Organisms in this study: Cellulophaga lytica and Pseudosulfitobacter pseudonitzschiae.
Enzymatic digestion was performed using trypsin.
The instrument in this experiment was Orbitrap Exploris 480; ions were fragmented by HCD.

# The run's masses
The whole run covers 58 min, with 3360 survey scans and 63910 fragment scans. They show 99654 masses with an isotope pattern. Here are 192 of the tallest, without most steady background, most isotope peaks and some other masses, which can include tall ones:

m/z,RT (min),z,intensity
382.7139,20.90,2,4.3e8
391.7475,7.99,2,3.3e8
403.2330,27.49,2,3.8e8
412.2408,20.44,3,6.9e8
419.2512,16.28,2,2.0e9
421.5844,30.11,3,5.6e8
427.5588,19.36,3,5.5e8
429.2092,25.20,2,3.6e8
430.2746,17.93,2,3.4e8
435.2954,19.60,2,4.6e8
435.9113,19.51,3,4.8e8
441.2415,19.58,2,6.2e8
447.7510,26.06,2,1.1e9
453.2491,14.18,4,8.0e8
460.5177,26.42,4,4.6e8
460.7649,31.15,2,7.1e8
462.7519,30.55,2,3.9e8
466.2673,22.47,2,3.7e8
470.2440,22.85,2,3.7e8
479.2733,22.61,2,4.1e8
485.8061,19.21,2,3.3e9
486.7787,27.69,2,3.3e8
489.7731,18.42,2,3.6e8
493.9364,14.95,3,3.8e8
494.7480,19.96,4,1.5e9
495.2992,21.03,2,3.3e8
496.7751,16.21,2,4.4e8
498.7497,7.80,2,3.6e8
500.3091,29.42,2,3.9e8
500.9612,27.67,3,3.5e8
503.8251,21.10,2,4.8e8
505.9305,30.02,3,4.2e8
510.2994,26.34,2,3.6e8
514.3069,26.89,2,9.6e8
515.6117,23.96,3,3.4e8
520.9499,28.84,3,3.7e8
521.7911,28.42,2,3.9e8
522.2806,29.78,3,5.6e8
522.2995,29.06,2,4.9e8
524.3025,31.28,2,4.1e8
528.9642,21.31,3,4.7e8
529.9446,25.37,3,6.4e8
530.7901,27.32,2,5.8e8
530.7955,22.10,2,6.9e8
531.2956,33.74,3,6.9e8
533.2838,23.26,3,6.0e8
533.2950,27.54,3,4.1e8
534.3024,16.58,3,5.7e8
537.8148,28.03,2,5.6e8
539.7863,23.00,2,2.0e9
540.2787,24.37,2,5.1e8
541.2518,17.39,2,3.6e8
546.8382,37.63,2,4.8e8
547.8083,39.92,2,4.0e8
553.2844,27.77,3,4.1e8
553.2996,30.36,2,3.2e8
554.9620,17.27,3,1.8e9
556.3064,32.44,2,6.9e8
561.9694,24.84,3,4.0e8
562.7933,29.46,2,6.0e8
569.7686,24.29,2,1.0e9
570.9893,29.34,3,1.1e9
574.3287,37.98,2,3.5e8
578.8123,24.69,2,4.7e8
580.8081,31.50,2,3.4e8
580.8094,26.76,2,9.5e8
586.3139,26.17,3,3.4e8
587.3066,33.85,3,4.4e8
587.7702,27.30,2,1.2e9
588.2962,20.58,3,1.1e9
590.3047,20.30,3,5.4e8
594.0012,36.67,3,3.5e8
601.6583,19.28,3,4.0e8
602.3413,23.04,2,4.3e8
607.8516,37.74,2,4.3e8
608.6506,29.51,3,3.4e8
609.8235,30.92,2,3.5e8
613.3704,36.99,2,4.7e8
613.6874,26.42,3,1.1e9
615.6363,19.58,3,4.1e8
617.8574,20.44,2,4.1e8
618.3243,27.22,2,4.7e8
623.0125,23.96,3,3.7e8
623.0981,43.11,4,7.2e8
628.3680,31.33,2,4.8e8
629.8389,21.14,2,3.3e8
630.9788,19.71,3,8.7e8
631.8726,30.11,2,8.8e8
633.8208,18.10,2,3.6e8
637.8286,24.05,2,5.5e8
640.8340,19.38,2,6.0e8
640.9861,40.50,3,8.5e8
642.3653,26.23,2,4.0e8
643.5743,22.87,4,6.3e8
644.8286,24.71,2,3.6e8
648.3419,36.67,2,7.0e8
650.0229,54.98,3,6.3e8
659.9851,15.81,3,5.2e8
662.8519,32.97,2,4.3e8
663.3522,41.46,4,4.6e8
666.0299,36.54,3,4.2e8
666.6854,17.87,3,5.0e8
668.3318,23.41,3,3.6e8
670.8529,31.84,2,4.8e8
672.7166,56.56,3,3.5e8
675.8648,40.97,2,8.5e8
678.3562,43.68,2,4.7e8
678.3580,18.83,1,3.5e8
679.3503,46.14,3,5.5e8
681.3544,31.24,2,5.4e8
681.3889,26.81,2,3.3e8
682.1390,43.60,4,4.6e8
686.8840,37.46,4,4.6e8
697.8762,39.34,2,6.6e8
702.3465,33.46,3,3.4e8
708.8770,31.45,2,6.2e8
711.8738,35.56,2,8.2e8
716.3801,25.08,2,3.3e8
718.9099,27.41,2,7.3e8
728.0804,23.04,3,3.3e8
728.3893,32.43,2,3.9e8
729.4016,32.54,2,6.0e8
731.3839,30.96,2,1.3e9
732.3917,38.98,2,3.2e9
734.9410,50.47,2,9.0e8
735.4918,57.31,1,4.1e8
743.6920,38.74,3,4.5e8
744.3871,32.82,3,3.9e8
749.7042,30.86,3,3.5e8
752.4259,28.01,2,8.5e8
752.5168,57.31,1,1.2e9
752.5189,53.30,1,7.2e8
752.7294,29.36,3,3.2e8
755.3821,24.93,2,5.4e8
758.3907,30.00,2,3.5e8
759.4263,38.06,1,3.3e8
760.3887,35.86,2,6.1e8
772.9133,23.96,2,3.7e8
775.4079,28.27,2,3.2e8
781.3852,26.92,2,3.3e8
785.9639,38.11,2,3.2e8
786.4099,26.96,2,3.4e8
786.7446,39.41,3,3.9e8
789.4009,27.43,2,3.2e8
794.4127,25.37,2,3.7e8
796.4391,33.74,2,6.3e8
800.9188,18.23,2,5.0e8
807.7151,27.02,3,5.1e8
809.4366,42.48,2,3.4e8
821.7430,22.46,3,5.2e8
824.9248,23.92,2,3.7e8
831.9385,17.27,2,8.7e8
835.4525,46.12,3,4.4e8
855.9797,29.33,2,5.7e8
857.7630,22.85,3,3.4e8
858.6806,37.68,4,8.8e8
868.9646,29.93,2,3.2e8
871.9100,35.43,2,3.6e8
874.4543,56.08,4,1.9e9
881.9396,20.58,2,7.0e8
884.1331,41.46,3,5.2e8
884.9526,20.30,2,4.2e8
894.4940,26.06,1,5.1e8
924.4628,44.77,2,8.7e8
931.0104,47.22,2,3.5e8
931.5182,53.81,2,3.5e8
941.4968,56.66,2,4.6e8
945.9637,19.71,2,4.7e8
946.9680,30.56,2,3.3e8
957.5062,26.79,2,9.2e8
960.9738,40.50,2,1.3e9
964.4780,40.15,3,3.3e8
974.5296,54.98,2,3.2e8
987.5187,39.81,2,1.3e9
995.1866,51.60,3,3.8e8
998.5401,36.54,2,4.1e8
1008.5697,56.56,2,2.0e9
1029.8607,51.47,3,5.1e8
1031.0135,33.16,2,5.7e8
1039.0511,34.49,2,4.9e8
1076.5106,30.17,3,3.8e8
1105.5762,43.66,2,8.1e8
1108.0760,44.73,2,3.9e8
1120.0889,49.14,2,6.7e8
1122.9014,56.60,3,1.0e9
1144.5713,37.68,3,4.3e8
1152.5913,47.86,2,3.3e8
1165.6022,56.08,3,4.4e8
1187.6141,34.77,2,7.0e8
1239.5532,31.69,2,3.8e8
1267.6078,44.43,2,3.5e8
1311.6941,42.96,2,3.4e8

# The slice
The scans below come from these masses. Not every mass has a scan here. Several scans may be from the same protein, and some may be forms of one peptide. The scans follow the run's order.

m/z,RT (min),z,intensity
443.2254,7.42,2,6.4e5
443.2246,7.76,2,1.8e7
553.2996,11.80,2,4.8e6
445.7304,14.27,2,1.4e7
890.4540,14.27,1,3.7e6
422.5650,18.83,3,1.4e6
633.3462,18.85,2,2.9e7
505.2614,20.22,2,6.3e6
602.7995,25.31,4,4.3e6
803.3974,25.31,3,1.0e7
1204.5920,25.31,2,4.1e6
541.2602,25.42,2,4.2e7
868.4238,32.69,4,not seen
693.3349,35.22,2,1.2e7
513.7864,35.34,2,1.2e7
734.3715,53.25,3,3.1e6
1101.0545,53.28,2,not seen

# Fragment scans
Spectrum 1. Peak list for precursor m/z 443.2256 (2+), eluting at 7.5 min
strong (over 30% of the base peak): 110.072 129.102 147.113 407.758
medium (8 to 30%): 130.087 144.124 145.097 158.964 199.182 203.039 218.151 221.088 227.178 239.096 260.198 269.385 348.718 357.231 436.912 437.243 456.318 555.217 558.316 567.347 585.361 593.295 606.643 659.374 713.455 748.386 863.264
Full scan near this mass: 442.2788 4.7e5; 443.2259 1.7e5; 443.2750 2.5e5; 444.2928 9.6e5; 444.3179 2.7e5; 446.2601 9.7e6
Best match: HNSDTLAK, probability 98%
From: Phosphoglucomutase/phosphomannomutase alpha/beta/alpha domain I (Celly_2561, F0RIN4)
Fragment annotation: {"147.113": "y1", "218.151": "y2", "748.386": "y7", "555.217": "b5", "129.102": "y1-H2O", "130.087": "y1-NH3", "110.072": "H immonium"}

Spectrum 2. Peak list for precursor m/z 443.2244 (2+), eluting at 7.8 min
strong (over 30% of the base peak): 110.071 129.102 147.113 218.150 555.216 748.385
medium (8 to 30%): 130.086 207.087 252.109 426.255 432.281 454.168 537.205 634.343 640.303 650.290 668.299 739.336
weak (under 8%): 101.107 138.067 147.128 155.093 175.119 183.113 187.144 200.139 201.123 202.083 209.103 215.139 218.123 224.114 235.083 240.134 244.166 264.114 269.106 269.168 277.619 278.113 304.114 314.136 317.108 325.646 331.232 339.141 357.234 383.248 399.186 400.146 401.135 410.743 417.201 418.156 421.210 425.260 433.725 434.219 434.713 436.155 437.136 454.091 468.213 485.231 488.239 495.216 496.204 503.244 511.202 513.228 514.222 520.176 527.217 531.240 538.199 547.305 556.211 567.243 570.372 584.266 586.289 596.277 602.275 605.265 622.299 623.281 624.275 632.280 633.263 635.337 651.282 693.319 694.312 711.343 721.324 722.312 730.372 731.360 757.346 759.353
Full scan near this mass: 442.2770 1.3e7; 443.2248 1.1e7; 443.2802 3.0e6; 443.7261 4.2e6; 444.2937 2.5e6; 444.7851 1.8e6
The same precursor as scan 1 and at about the same time. Recurring here: scan 1's b5, y1, y2 and y7.
Best match: HNSDTLAK, probability 99%
From: Phosphoglucomutase/phosphomannomutase alpha/beta/alpha domain I (Celly_2561, F0RIN4)
Fragment annotation: {"147.113": "y1", "218.150": "y2", "331.232": "y3", "432.281": "y4", "547.305": "y5", "634.343": "y6", "748.385": "y7", "252.109": "b2", "339.141": "b3", "454.168": "b4", "555.216": "b5", "278.113": "b5^2", "668.299": "b6", "739.336": "b7", "129.102": "y1-H2O", "130.086": "y1-NH3", "200.139": "y2-H2O", "201.123": "y2-NH3", "730.372": "y7-H2O", "731.360": "y7-NH3", "235.083": "b2-NH3", "436.155": "b4-H2O", "437.136": "b4-NH3", "537.205": "b5-H2O", "269.106": "b5-H2O^2", "650.290": "b6-H2O", "325.646": "b6-H2O^2", "721.324": "b7-H2O", "722.312": "b7-NH3", "224.114": "a2", "527.217": "a5", "640.303": "a6", "711.343": "a7", "434.219": "parent-H2O^2", "434.713": "parent-NH3^2", "187.144": "int(TL-CO)", "202.083": "int(NS)", "215.139": "int(TL)", "304.114": "int(SDT)", "317.108": "int(NSD)", "418.156": "int(NSDT)", "101.107": "K immonium", "110.071": "H immonium"}

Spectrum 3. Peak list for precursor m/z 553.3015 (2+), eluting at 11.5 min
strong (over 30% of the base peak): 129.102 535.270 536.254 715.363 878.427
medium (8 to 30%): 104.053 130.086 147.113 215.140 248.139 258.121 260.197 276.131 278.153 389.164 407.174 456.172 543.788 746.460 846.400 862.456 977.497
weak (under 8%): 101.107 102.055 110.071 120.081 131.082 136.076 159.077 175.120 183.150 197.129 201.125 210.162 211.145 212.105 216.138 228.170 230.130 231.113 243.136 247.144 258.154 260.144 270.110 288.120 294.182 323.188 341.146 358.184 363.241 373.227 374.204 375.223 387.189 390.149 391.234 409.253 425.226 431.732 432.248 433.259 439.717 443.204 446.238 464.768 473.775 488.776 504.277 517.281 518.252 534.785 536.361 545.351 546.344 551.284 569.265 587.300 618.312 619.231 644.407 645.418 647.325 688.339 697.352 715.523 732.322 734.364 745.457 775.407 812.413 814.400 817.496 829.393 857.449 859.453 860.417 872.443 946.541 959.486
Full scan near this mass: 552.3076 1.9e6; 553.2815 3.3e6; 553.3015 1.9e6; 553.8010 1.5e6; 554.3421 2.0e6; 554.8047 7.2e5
Best match: KVYPNEDLK, probability 99%
From: Phosphoglucomutase/phosphomannomutase alpha/beta/alpha domain I (Celly_2561, F0RIN4)
Fragment annotation: {"147.113": "y1", "260.197": "y2", "375.223": "y3", "618.312": "y5", "715.363": "y6", "358.184": "y6^2", "878.427": "y7", "439.717": "y7^2", "977.497": "y8", "228.170": "b2", "391.234": "b3", "846.400": "b7", "959.486": "b8", "129.102": "y1-H2O", "130.086": "y1-NH3", "697.352": "y6-H2O", "860.417": "y7-H2O", "210.162": "b2-H2O", "211.145": "b2-NH3", "373.227": "b3-H2O", "374.204": "b3-NH3", "101.107": "a1", "363.241": "a3", "341.146": "int(PNE)", "456.172": "int(PNED)", "102.055": "E immonium", "136.076": "Y immonium"}

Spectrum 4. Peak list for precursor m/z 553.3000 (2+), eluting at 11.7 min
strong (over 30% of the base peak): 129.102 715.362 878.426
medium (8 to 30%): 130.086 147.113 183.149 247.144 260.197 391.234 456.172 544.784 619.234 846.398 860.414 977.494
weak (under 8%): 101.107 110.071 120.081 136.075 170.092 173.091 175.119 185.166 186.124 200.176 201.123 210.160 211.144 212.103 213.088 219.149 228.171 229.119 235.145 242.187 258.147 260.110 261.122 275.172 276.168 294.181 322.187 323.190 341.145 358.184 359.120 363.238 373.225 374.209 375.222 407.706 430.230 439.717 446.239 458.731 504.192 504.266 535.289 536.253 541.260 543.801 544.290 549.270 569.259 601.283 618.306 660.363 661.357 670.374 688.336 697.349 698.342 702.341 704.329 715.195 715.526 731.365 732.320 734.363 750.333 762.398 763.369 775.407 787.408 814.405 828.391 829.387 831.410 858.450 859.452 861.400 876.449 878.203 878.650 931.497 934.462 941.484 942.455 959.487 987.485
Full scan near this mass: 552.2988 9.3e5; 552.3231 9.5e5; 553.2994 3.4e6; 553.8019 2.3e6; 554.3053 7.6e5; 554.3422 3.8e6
The same precursor as scan 3 and at about the same time. Recurring here: that scan's y2, y3, y5, y6, y6^2, y7, y7^2 and y8.
Best match: KVYPNEDLK, probability 99%
From: Phosphoglucomutase/phosphomannomutase alpha/beta/alpha domain I (Celly_2561, F0RIN4)
Fragment annotation: {"147.113": "y1", "260.197": "y2", "375.222": "y3", "504.266": "y4", "618.306": "y5", "715.362": "y6", "358.184": "y6^2", "878.426": "y7", "439.717": "y7^2", "977.494": "y8", "228.171": "b2", "391.234": "b3", "731.365": "b6", "846.398": "b7", "959.487": "b8", "129.102": "y1-H2O", "130.086": "y1-NH3", "242.187": "y2-H2O", "601.283": "y5-NH3", "697.349": "y6-H2O", "698.342": "y6-NH3", "860.414": "y7-H2O", "861.400": "y7-NH3", "210.160": "b2-H2O", "211.144": "b2-NH3", "373.225": "b3-H2O", "374.209": "b3-NH3", "828.391": "b7-H2O", "942.455": "b8-NH3", "101.107": "a1", "200.176": "a2", "363.238": "a3", "544.290": "parent-H2O^2", "544.784": "parent-NH3^2", "201.123": "int(DL-CO)", "212.103": "int(PN)", "229.119": "int(DL)", "261.122": "int(YP)", "341.145": "int(PNE)", "359.120": "int(NED)", "456.172": "int(PNED)", "569.259": "int(PNEDL)", "136.075": "Y immonium"}

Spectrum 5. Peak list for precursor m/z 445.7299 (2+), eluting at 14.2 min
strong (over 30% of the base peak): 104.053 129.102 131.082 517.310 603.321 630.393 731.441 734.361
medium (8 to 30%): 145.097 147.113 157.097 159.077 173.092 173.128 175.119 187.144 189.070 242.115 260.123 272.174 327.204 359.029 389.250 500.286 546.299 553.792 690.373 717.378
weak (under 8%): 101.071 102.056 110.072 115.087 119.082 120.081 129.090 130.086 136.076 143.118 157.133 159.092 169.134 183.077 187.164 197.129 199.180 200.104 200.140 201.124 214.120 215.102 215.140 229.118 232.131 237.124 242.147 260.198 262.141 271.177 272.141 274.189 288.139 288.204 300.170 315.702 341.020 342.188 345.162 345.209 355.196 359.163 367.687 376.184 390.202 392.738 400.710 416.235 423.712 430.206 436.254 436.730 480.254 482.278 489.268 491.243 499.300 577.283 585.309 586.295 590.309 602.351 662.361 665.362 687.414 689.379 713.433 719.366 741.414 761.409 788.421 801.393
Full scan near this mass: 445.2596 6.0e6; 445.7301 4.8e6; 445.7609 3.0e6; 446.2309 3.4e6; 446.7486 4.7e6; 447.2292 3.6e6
Best match: GVMGVGTNR, probability 98%
From: Phosphoglucomutase/phosphomannomutase alpha/beta/alpha domain I (Celly_2561, F0RIN4)
Fragment annotation: {"175.119": "y1", "546.299": "y5", "603.321": "y6", "734.361": "y7", "367.687": "y7^2", "157.097": "b2", "288.139": "b3", "345.162": "b4", "430.206": "y4-NH3", "585.309": "y6-H2O", "586.295": "y6-NH3", "129.102": "a2", "436.730": "parent-H2O^2", "214.120": "int(GVG)", "104.053": "M immonium"}
Likely also present: TADLINDK/2 at m/z 445.24, with y1 147.113, b2 173.092, y2 262.141, y3 376.184, y4 489.268, y5 602.351, y6 717.378

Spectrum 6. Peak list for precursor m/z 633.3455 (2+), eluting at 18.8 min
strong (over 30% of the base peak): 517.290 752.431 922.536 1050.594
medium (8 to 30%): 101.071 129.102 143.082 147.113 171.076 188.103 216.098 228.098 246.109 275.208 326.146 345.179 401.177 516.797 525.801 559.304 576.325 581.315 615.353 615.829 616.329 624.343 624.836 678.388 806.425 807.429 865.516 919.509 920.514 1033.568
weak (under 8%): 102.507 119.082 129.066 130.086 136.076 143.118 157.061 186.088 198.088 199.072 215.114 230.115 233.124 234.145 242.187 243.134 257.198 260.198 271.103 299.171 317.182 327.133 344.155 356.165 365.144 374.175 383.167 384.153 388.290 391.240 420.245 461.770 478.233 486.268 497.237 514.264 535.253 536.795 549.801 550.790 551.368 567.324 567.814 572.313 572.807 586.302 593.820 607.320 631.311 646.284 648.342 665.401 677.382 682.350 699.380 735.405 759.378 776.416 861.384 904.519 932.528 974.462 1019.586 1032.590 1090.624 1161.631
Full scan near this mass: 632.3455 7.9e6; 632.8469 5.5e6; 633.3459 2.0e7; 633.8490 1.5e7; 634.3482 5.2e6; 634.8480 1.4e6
Best match: NTQGISNYLKK, probability 99%
From: Phosphoglucomutase/phosphomannomutase alpha/beta/alpha domain I (Celly_2561, F0RIN4)
Fragment annotation: {"147.113": "y1", "275.208": "y2", "388.290": "y3", "665.401": "y5", "752.431": "y6", "865.516": "y7", "922.536": "y8", "461.770": "y8^2", "1050.594": "y9", "525.801": "y9^2", "576.325": "y10^2", "216.098": "b2", "344.155": "b3", "401.177": "b4", "514.264": "b5", "129.102": "y1-H2O", "130.086": "y1-NH3", "257.198": "y2-H2O", "735.405": "y6-NH3", "904.519": "y8-H2O", "1032.590": "y9-H2O", "1033.568": "y9-NH3", "516.797": "y9-H2O^2", "517.290": "y9-NH3^2", "567.324": "y10-H2O^2", "567.814": "y10-NH3^2", "198.088": "b2-H2O", "199.072": "b2-NH3", "326.146": "b3-H2O", "327.133": "b3-NH3", "383.167": "b4-H2O", "384.153": "b4-NH3", "497.237": "b5-NH3", "974.462": "b9-NH3", "188.103": "a2", "486.268": "a5", "624.343": "parent-H2O^2", "624.836": "parent-NH3^2", "186.088": "int(QG)", "230.115": "int(TQ)", "242.187": "int(LK)", "299.171": "int(QGI)", "365.144": "int(SNY)", "478.233": "int(ISNY)", "101.071": "Q immonium", "136.076": "Y immonium"}
Likely also present: SSAVIEGTVSVSK/2 at m/z 632.35, with y2 234.145, b3 246.109, b4 345.179, y4 420.245, y7 677.382, y8 806.425, y9 919.509

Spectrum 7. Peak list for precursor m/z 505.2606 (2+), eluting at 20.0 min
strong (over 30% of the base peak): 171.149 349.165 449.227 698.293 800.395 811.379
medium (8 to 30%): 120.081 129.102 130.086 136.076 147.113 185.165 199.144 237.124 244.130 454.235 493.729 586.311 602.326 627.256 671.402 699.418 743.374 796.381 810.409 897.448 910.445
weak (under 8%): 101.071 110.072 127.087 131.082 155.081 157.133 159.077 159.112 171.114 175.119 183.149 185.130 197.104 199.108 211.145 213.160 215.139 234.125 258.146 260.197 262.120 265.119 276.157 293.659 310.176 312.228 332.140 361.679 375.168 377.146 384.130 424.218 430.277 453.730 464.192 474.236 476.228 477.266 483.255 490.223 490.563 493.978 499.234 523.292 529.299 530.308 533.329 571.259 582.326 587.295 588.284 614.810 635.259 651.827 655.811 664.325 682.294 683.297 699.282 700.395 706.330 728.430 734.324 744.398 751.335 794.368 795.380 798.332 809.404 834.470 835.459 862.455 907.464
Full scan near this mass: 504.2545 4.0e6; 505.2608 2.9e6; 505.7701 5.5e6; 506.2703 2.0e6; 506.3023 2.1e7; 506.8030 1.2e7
Best match: VVIAYDC[+71.0371]R, probability 90%
From: Phosphoglucomutase/phosphomannomutase alpha/beta/alpha domain I (Celly_2561, F0RIN4)
Fragment annotation: {"175.119": "y1", "349.165": "y2", "464.192": "y3", "627.256": "y4", "698.293": "y5", "811.379": "y6", "910.445": "y7", "199.144": "b2", "312.228": "b3", "332.140": "y2-NH3", "171.149": "a2", "136.076": "Y immonium"}

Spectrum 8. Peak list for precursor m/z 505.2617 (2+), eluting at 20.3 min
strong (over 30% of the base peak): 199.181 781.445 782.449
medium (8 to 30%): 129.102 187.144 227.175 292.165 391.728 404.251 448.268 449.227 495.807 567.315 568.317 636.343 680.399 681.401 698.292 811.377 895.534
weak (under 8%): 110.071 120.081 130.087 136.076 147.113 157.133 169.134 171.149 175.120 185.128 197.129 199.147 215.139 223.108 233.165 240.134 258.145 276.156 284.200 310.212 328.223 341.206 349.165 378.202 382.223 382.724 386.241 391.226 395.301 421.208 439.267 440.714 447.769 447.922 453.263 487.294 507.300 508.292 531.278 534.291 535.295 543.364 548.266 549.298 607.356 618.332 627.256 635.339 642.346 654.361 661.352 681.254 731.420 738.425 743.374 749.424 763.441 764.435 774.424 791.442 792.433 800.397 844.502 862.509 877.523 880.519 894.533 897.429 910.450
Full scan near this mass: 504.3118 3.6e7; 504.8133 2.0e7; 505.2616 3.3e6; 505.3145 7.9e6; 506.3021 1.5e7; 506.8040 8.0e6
Same precursor as scan 7 and at about the same time. The peaks in common include that scan's b2, y1, y2, y4, y5, y6 and y7.
Best match: VVIAYDC[+71.0371]R, probability 90%
From: Phosphoglucomutase/phosphomannomutase alpha/beta/alpha domain I (Celly_2561, F0RIN4)
Fragment annotation: {"175.120": "y1", "349.165": "y2", "627.256": "y4", "698.292": "y5", "811.377": "y6", "910.450": "y7", "199.147": "b2", "661.352": "b6", "171.149": "a2", "136.076": "Y immonium"}

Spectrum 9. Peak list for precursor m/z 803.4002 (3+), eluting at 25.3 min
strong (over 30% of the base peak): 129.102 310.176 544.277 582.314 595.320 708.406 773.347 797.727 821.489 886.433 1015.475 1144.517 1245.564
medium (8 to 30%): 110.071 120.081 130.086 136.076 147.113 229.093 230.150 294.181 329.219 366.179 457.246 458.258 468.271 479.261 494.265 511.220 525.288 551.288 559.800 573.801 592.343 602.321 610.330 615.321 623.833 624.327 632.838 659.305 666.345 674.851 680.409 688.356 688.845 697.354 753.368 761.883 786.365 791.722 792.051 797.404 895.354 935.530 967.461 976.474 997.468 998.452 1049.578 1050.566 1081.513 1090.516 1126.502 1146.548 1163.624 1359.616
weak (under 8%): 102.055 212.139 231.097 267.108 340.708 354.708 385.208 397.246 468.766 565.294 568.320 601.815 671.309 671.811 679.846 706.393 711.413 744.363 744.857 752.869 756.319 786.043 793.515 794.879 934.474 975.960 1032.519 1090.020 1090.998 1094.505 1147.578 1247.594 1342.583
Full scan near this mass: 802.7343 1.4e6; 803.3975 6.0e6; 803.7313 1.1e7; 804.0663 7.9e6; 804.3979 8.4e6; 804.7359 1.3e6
Best match: TKVEHLINNNTEELNDSFYK, probability 99%
From: Phosphoglucomutase/phosphomannomutase alpha/beta/alpha domain I (Celly_2561, F0RIN4)
Fragment annotation: {"147.113": "y1", "310.176": "y2", "457.246": "y3", "544.277": "y4", "659.305": "y5", "773.347": "y6", "886.433": "y7", "1015.475": "y8", "1144.517": "y9", "1245.564": "y10", "1359.616": "y11", "975.960": "y16^2", "1090.020": "y18^2", "230.150": "b2", "329.219": "b3", "458.258": "b4", "595.320": "b5", "708.406": "b6", "354.708": "b6^2", "821.489": "b7", "935.530": "b8", "468.271": "b8^2", "1049.578": "b9", "525.288": "b9^2", "1163.624": "b10", "582.314": "b10^2", "632.838": "b11^2", "697.354": "b12^2", "761.883": "b13^2", "976.474": "b17^2", "129.102": "y1-H2O", "130.086": "y1-NH3", "756.319": "y6-NH3", "997.468": "y8-H2O", "998.452": "y8-NH3", "1126.502": "y9-H2O", "1342.583": "y11-NH3", "671.309": "y11-H2O^2", "1081.513": "y18-NH3^2", "212.139": "b2-H2O", "573.801": "b10-NH3^2", "623.833": "b11-H2O^2", "624.327": "b11-NH3^2", "688.356": "b12-H2O^2", "688.845": "b12-NH3^2", "752.869": "b13-H2O^2", "753.368": "b13-NH3^2", "967.461": "b17-H2O^2", "680.409": "a6", "797.727": "parent-NH3^3", "229.093": "int(NN)", "231.097": "int(TE)", "267.108": "int(EH)", "366.179": "int(VEH)", "479.261": "int(VEHL)", "102.055": "E immonium", "110.071": "H immonium", "120.081": "F immonium", "136.076": "Y immonium", "671.811": "y11-H2O^2 13C", "1090.516": "y18^2 13C"}

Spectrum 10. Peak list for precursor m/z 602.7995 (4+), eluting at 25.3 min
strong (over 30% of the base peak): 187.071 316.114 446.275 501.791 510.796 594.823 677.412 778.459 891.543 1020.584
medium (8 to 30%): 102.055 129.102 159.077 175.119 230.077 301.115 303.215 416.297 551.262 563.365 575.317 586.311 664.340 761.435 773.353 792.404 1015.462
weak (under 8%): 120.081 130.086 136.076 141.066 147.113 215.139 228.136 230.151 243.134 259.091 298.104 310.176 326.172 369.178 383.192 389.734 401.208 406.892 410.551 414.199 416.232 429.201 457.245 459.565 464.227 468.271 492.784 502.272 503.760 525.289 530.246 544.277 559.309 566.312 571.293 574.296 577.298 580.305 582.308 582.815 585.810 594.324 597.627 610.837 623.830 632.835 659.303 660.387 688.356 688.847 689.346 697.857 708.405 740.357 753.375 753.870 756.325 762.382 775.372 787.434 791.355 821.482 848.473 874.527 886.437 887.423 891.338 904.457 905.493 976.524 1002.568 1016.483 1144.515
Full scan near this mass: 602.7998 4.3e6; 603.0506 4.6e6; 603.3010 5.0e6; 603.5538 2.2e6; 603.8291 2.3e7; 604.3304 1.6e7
Same neutral mass as scan 9, at another charge and at about the same time. Recurring here: that scan's y2, y3, y4, y5, y6, y7, y8 and y9.
Best match: TKVEHLINNNTEELNDSFYK, probability 90%
From: Phosphoglucomutase/phosphomannomutase alpha/beta/alpha domain I (Celly_2561, F0RIN4)
Fragment annotation: {"147.113": "y1", "310.176": "y2", "457.245": "y3", "544.277": "y4", "659.303": "y5", "773.353": "y6", "886.437": "y7", "1015.462": "y8", "1144.515": "y9", "230.151": "b2", "708.405": "b6", "821.482": "b7", "468.271": "b8^2", "525.289": "b9^2", "582.308": "b10^2", "632.835": "b11^2", "129.102": "y1-H2O", "130.086": "y1-NH3", "756.325": "y6-NH3", "623.830": "b11-H2O^2", "688.356": "b12-H2O^2", "688.847": "b12-NH3^2", "753.375": "b13-NH3^2", "102.055": "E immonium", "120.081": "F immonium", "136.076": "Y immonium", "689.346": "b12-NH3^2 13C", "753.870": "b13-NH3^2 13C"}

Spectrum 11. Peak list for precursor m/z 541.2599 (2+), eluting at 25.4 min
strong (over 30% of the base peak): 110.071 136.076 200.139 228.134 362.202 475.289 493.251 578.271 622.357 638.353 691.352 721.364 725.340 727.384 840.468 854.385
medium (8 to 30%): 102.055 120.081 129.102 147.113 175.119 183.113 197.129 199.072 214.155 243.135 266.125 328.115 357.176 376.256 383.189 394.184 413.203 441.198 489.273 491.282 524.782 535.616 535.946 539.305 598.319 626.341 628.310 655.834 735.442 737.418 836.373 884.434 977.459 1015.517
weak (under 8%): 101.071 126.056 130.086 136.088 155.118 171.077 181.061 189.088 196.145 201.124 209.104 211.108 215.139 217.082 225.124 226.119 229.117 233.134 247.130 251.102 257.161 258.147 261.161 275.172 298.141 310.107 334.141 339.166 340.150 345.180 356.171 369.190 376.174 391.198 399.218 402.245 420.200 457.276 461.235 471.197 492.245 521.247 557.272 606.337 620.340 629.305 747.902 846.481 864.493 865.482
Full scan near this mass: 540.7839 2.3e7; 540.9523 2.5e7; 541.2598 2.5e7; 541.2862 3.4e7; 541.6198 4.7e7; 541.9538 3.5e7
Best match: NLEFGTGGMR, probability 99%
From: Phosphoglucomutase/phosphomannomutase alpha/beta/alpha domain I (Celly_2561, F0RIN4)
Fragment annotation: {"175.119": "y1", "420.200": "y4", "521.247": "y5", "578.271": "y6", "725.340": "y7", "854.385": "y8", "228.134": "b2", "357.176": "b3", "836.373": "y8-H2O", "211.108": "b2-NH3", "339.166": "b3-H2O", "340.150": "b3-NH3", "200.139": "a2", "334.141": "int(EFG)", "102.055": "E immonium", "120.081": "F immonium"}
Likely also present: HQQVIDYVFDKTK/3 at m/z 540.95, with y1 147.113, b2 266.125, y3 376.256, b3 394.184, y4 491.282, b4 493.251, b5 606.337, y5 638.353, b6 721.364, y6 737.418

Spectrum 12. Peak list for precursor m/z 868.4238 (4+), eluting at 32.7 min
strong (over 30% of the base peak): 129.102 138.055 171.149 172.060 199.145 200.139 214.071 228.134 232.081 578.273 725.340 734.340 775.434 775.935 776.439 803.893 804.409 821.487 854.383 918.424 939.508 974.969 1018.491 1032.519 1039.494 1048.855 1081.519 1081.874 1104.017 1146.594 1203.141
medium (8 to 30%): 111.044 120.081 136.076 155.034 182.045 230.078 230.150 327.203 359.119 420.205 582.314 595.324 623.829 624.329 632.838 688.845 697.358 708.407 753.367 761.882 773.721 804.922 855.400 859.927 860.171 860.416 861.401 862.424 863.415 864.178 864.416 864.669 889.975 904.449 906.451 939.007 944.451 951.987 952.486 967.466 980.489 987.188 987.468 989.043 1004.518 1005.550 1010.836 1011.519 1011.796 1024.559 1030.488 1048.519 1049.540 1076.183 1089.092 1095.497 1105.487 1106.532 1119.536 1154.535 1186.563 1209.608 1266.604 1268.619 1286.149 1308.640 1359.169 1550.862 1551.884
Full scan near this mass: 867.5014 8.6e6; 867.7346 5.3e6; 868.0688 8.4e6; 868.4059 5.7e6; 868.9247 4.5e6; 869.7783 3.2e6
Relative to scan 9, the neutral mass is about 1062.49 Da heavier. Recurring here: scan 9's b2, b5, b6, b7, b10^2, b11^2, b12^2 and b13^2. Moved by the same mass: scan 9's y1 to 1209.608 (y11 here).
Best match: TKVEHLINNNTEELNDSFYKNLEFGTGGMR, probability 99%
From: Phosphoglucomutase/phosphomannomutase alpha/beta/alpha domain I (Celly_2561, F0RIN4)
Fragment annotation: {"420.205": "y4", "578.273": "y6", "725.340": "y7", "854.383": "y8", "967.466": "y9", "1081.519": "y10", "1209.608": "y11", "803.893": "y14^2", "861.401": "y15^2", "918.424": "y16^2", "974.969": "y17^2", "1039.494": "y18^2", "1104.017": "y19^2", "1154.535": "y20^2", "230.150": "b2", "595.324": "b5", "708.407": "b6", "821.487": "b7", "582.314": "b10^2", "632.838": "b11^2", "697.358": "b12^2", "761.882": "b13^2", "1030.488": "y18-H2O^2", "1095.497": "y19-NH3^2", "1146.594": "b10-NH3", "623.829": "b11-H2O^2", "624.329": "b11-NH3^2", "688.845": "b12-NH3^2", "753.367": "b13-NH3^2", "864.178": "parent-NH3^4", "120.081": "F immonium", "136.076": "Y immonium"}

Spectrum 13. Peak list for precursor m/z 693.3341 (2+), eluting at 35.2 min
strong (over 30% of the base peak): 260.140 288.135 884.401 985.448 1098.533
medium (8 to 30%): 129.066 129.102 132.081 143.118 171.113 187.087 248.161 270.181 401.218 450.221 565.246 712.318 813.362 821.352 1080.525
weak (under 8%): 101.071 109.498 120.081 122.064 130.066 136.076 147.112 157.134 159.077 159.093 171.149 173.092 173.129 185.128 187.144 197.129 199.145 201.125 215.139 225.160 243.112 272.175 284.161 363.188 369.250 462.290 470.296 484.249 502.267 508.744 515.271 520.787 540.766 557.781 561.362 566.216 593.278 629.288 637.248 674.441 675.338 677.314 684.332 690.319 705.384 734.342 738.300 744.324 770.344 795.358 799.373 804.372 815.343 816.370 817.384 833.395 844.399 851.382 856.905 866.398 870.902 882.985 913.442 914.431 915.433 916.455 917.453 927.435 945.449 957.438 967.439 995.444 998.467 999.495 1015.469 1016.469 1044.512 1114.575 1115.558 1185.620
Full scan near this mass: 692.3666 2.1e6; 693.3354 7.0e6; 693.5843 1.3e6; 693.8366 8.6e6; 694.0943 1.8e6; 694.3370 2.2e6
Best match: TWLTATFDSDTK, probability 99%
From: Phosphoglucomutase/phosphomannomutase alpha/beta/alpha domain I (Celly_2561, F0RIN4)
Fragment annotation: {"147.112": "y1", "248.161": "y2", "363.188": "y3", "450.221": "y4", "565.246": "y5", "712.318": "y6", "813.362": "y7", "884.401": "y8", "985.448": "y9", "1098.533": "y10", "288.135": "b2", "401.218": "b3", "502.267": "b4", "129.102": "y1-H2O", "795.358": "y7-H2O", "866.398": "y8-H2O", "967.439": "y9-H2O", "1080.525": "y10-H2O", "540.766": "y10-H2O^2", "260.140": "a2", "684.332": "parent-H2O^2", "173.092": "int(TA)", "187.144": "int(LT-CO)", "197.129": "int(LT-H2O)", "215.139": "int(LT)", "120.081": "F immonium", "159.093": "W immonium"}

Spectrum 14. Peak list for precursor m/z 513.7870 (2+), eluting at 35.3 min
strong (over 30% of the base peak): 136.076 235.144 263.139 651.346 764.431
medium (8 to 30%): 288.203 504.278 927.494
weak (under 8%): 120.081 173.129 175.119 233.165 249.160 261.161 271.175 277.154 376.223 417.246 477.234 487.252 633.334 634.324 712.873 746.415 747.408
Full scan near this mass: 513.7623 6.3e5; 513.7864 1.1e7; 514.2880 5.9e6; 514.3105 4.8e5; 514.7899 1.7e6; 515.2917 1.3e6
Best match: VYLFSELR, probability 99%
From: Phosphoglucomutase/phosphomannomutase alpha/beta/alpha domain I (Celly_2561, F0RIN4)
Fragment annotation: {"175.119": "y1", "288.203": "y2", "417.246": "y3", "504.278": "y4", "651.346": "y5", "764.431": "y6", "927.494": "y7", "263.139": "b2", "376.223": "b3", "271.175": "y2-NH3", "487.252": "y4-NH3", "633.334": "y5-H2O", "634.324": "y5-NH3", "746.415": "y6-H2O", "747.408": "y6-NH3", "235.144": "a2", "233.165": "int(LF-CO)", "249.160": "int(YL-CO)", "261.161": "int(LF)", "277.154": "int(YL)", "477.234": "int(LFSE)", "120.081": "F immonium", "136.076": "Y immonium"}

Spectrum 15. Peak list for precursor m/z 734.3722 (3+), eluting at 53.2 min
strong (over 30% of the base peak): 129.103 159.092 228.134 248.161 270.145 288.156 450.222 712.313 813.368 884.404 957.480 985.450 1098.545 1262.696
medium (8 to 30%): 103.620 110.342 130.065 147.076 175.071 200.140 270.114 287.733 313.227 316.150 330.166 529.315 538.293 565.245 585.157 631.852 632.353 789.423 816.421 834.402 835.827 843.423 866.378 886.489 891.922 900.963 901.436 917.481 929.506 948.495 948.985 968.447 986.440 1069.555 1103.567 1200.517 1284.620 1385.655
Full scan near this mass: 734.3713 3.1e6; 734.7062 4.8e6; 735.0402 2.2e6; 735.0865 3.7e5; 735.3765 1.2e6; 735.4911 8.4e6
Compared with scan 13, the neutral mass is about 815.44 Da heavier. Shared peaks include that scan's y2, y4, y5, y6, y7, y8, y9 and y10. Shifted by that mass: that scan's b2 to 1103.567 (b10 here).
Best match: SSILDTAKTWLTATFDSDTK, probability 99%
From: Phosphoglucomutase/phosphomannomutase alpha/beta/alpha domain I (Celly_2561, F0RIN4)
Fragment annotation: {"248.161": "y2", "450.222": "y4", "565.245": "y5", "712.313": "y6", "813.368": "y7", "884.404": "y8", "985.450": "y9", "1098.545": "y10", "1284.620": "y11", "1385.655": "y12", "843.423": "y15^2", "957.480": "y17^2", "175.071": "b2", "288.156": "b3", "917.481": "b9", "1103.567": "b10", "129.103": "y1-H2O", "866.378": "y8-H2O", "834.402": "y15-H2O^2", "891.922": "y16-H2O^2", "270.145": "b3-H2O", "147.076": "a2", "200.140": "int(AK)", "330.166": "int(LDT)", "529.315": "int(KTWL)", "159.092": "W immonium"}

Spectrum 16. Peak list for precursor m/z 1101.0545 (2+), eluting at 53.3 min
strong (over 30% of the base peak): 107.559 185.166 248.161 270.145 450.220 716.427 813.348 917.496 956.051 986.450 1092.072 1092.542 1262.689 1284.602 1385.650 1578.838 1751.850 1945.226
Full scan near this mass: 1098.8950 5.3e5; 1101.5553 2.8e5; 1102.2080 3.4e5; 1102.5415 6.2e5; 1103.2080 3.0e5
Same neutral mass as scan 15, in a different charge state and at about the same time. Recurring here: that scan's b9, y2, y4, y11 and y12.
Best match: SSILDTAKTWLTATFDSDTK, probability 90%
From: Phosphoglucomutase/phosphomannomutase alpha/beta/alpha domain I (Celly_2561, F0RIN4)
Fragment annotation: {"248.161": "y2", "450.220": "y4", "813.348": "y7", "1284.602": "y11", "1385.650": "y12", "917.496": "b9", "270.145": "b3-H2O", "1092.542": "parent-NH3^2"}

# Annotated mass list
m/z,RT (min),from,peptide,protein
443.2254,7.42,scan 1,HNSDTLAK,Phosphoglucomutase/phosphomannomutase alpha/beta/alpha domain I (F0RIN4)
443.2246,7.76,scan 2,HNSDTLAK,Phosphoglucomutase/phosphomannomutase alpha/beta/alpha domain I (F0RIN4)
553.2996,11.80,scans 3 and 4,KVYPNEDLK,Phosphoglucomutase/phosphomannomutase alpha/beta/alpha domain I (F0RIN4)
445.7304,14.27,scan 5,GVMGVGTNR,Phosphoglucomutase/phosphomannomutase alpha/beta/alpha domain I (F0RIN4)
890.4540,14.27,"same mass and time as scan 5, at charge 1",GVMGVGTNR,Phosphoglucomutase/phosphomannomutase alpha/beta/alpha domain I (F0RIN4)
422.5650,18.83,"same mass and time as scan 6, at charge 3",NTQGISNYLKK,Phosphoglucomutase/phosphomannomutase alpha/beta/alpha domain I (F0RIN4)
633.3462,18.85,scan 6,NTQGISNYLKK,Phosphoglucomutase/phosphomannomutase alpha/beta/alpha domain I (F0RIN4)
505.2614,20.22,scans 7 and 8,VVIAYDC[+71.0371]R,Phosphoglucomutase/phosphomannomutase alpha/beta/alpha domain I (F0RIN4)
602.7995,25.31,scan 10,TKVEHLINNNTEELNDSFYK,Phosphoglucomutase/phosphomannomutase alpha/beta/alpha domain I (F0RIN4)
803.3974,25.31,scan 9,TKVEHLINNNTEELNDSFYK,Phosphoglucomutase/phosphomannomutase alpha/beta/alpha domain I (F0RIN4)
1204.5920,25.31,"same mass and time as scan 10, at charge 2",TKVEHLINNNTEELNDSFYK,Phosphoglucomutase/phosphomannomutase alpha/beta/alpha domain I (F0RIN4)
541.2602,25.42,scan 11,NLEFGTGGMR,Phosphoglucomutase/phosphomannomutase alpha/beta/alpha domain I (F0RIN4)
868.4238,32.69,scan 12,TKVEHLINNNTEELNDSFYKNLEFGTGGMR,Phosphoglucomutase/phosphomannomutase alpha/beta/alpha domain I (F0RIN4)
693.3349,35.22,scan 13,TWLTATFDSDTK,Phosphoglucomutase/phosphomannomutase alpha/beta/alpha domain I (F0RIN4)
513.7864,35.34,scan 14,VYLFSELR,Phosphoglucomutase/phosphomannomutase alpha/beta/alpha domain I (F0RIN4)
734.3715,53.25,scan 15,SSILDTAKTWLTATFDSDTK,Phosphoglucomutase/phosphomannomutase alpha/beta/alpha domain I (F0RIN4)
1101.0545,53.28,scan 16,SSILDTAKTWLTATFDSDTK,Phosphoglucomutase/phosphomannomutase alpha/beta/alpha domain I (F0RIN4)

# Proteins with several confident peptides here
- Scans 1, 2, 3, 4, 5, 6, 7, 8, 9, 10, 11, 12, 13, 14, 15 and 16: 11 peptides of Phosphoglucomutase/phosphomannomutase alpha/beta/alpha domain I (Celly_2561, F0RIN4). These scans cover residues 2-60, 69-103 and 116-123 of its 569 residues.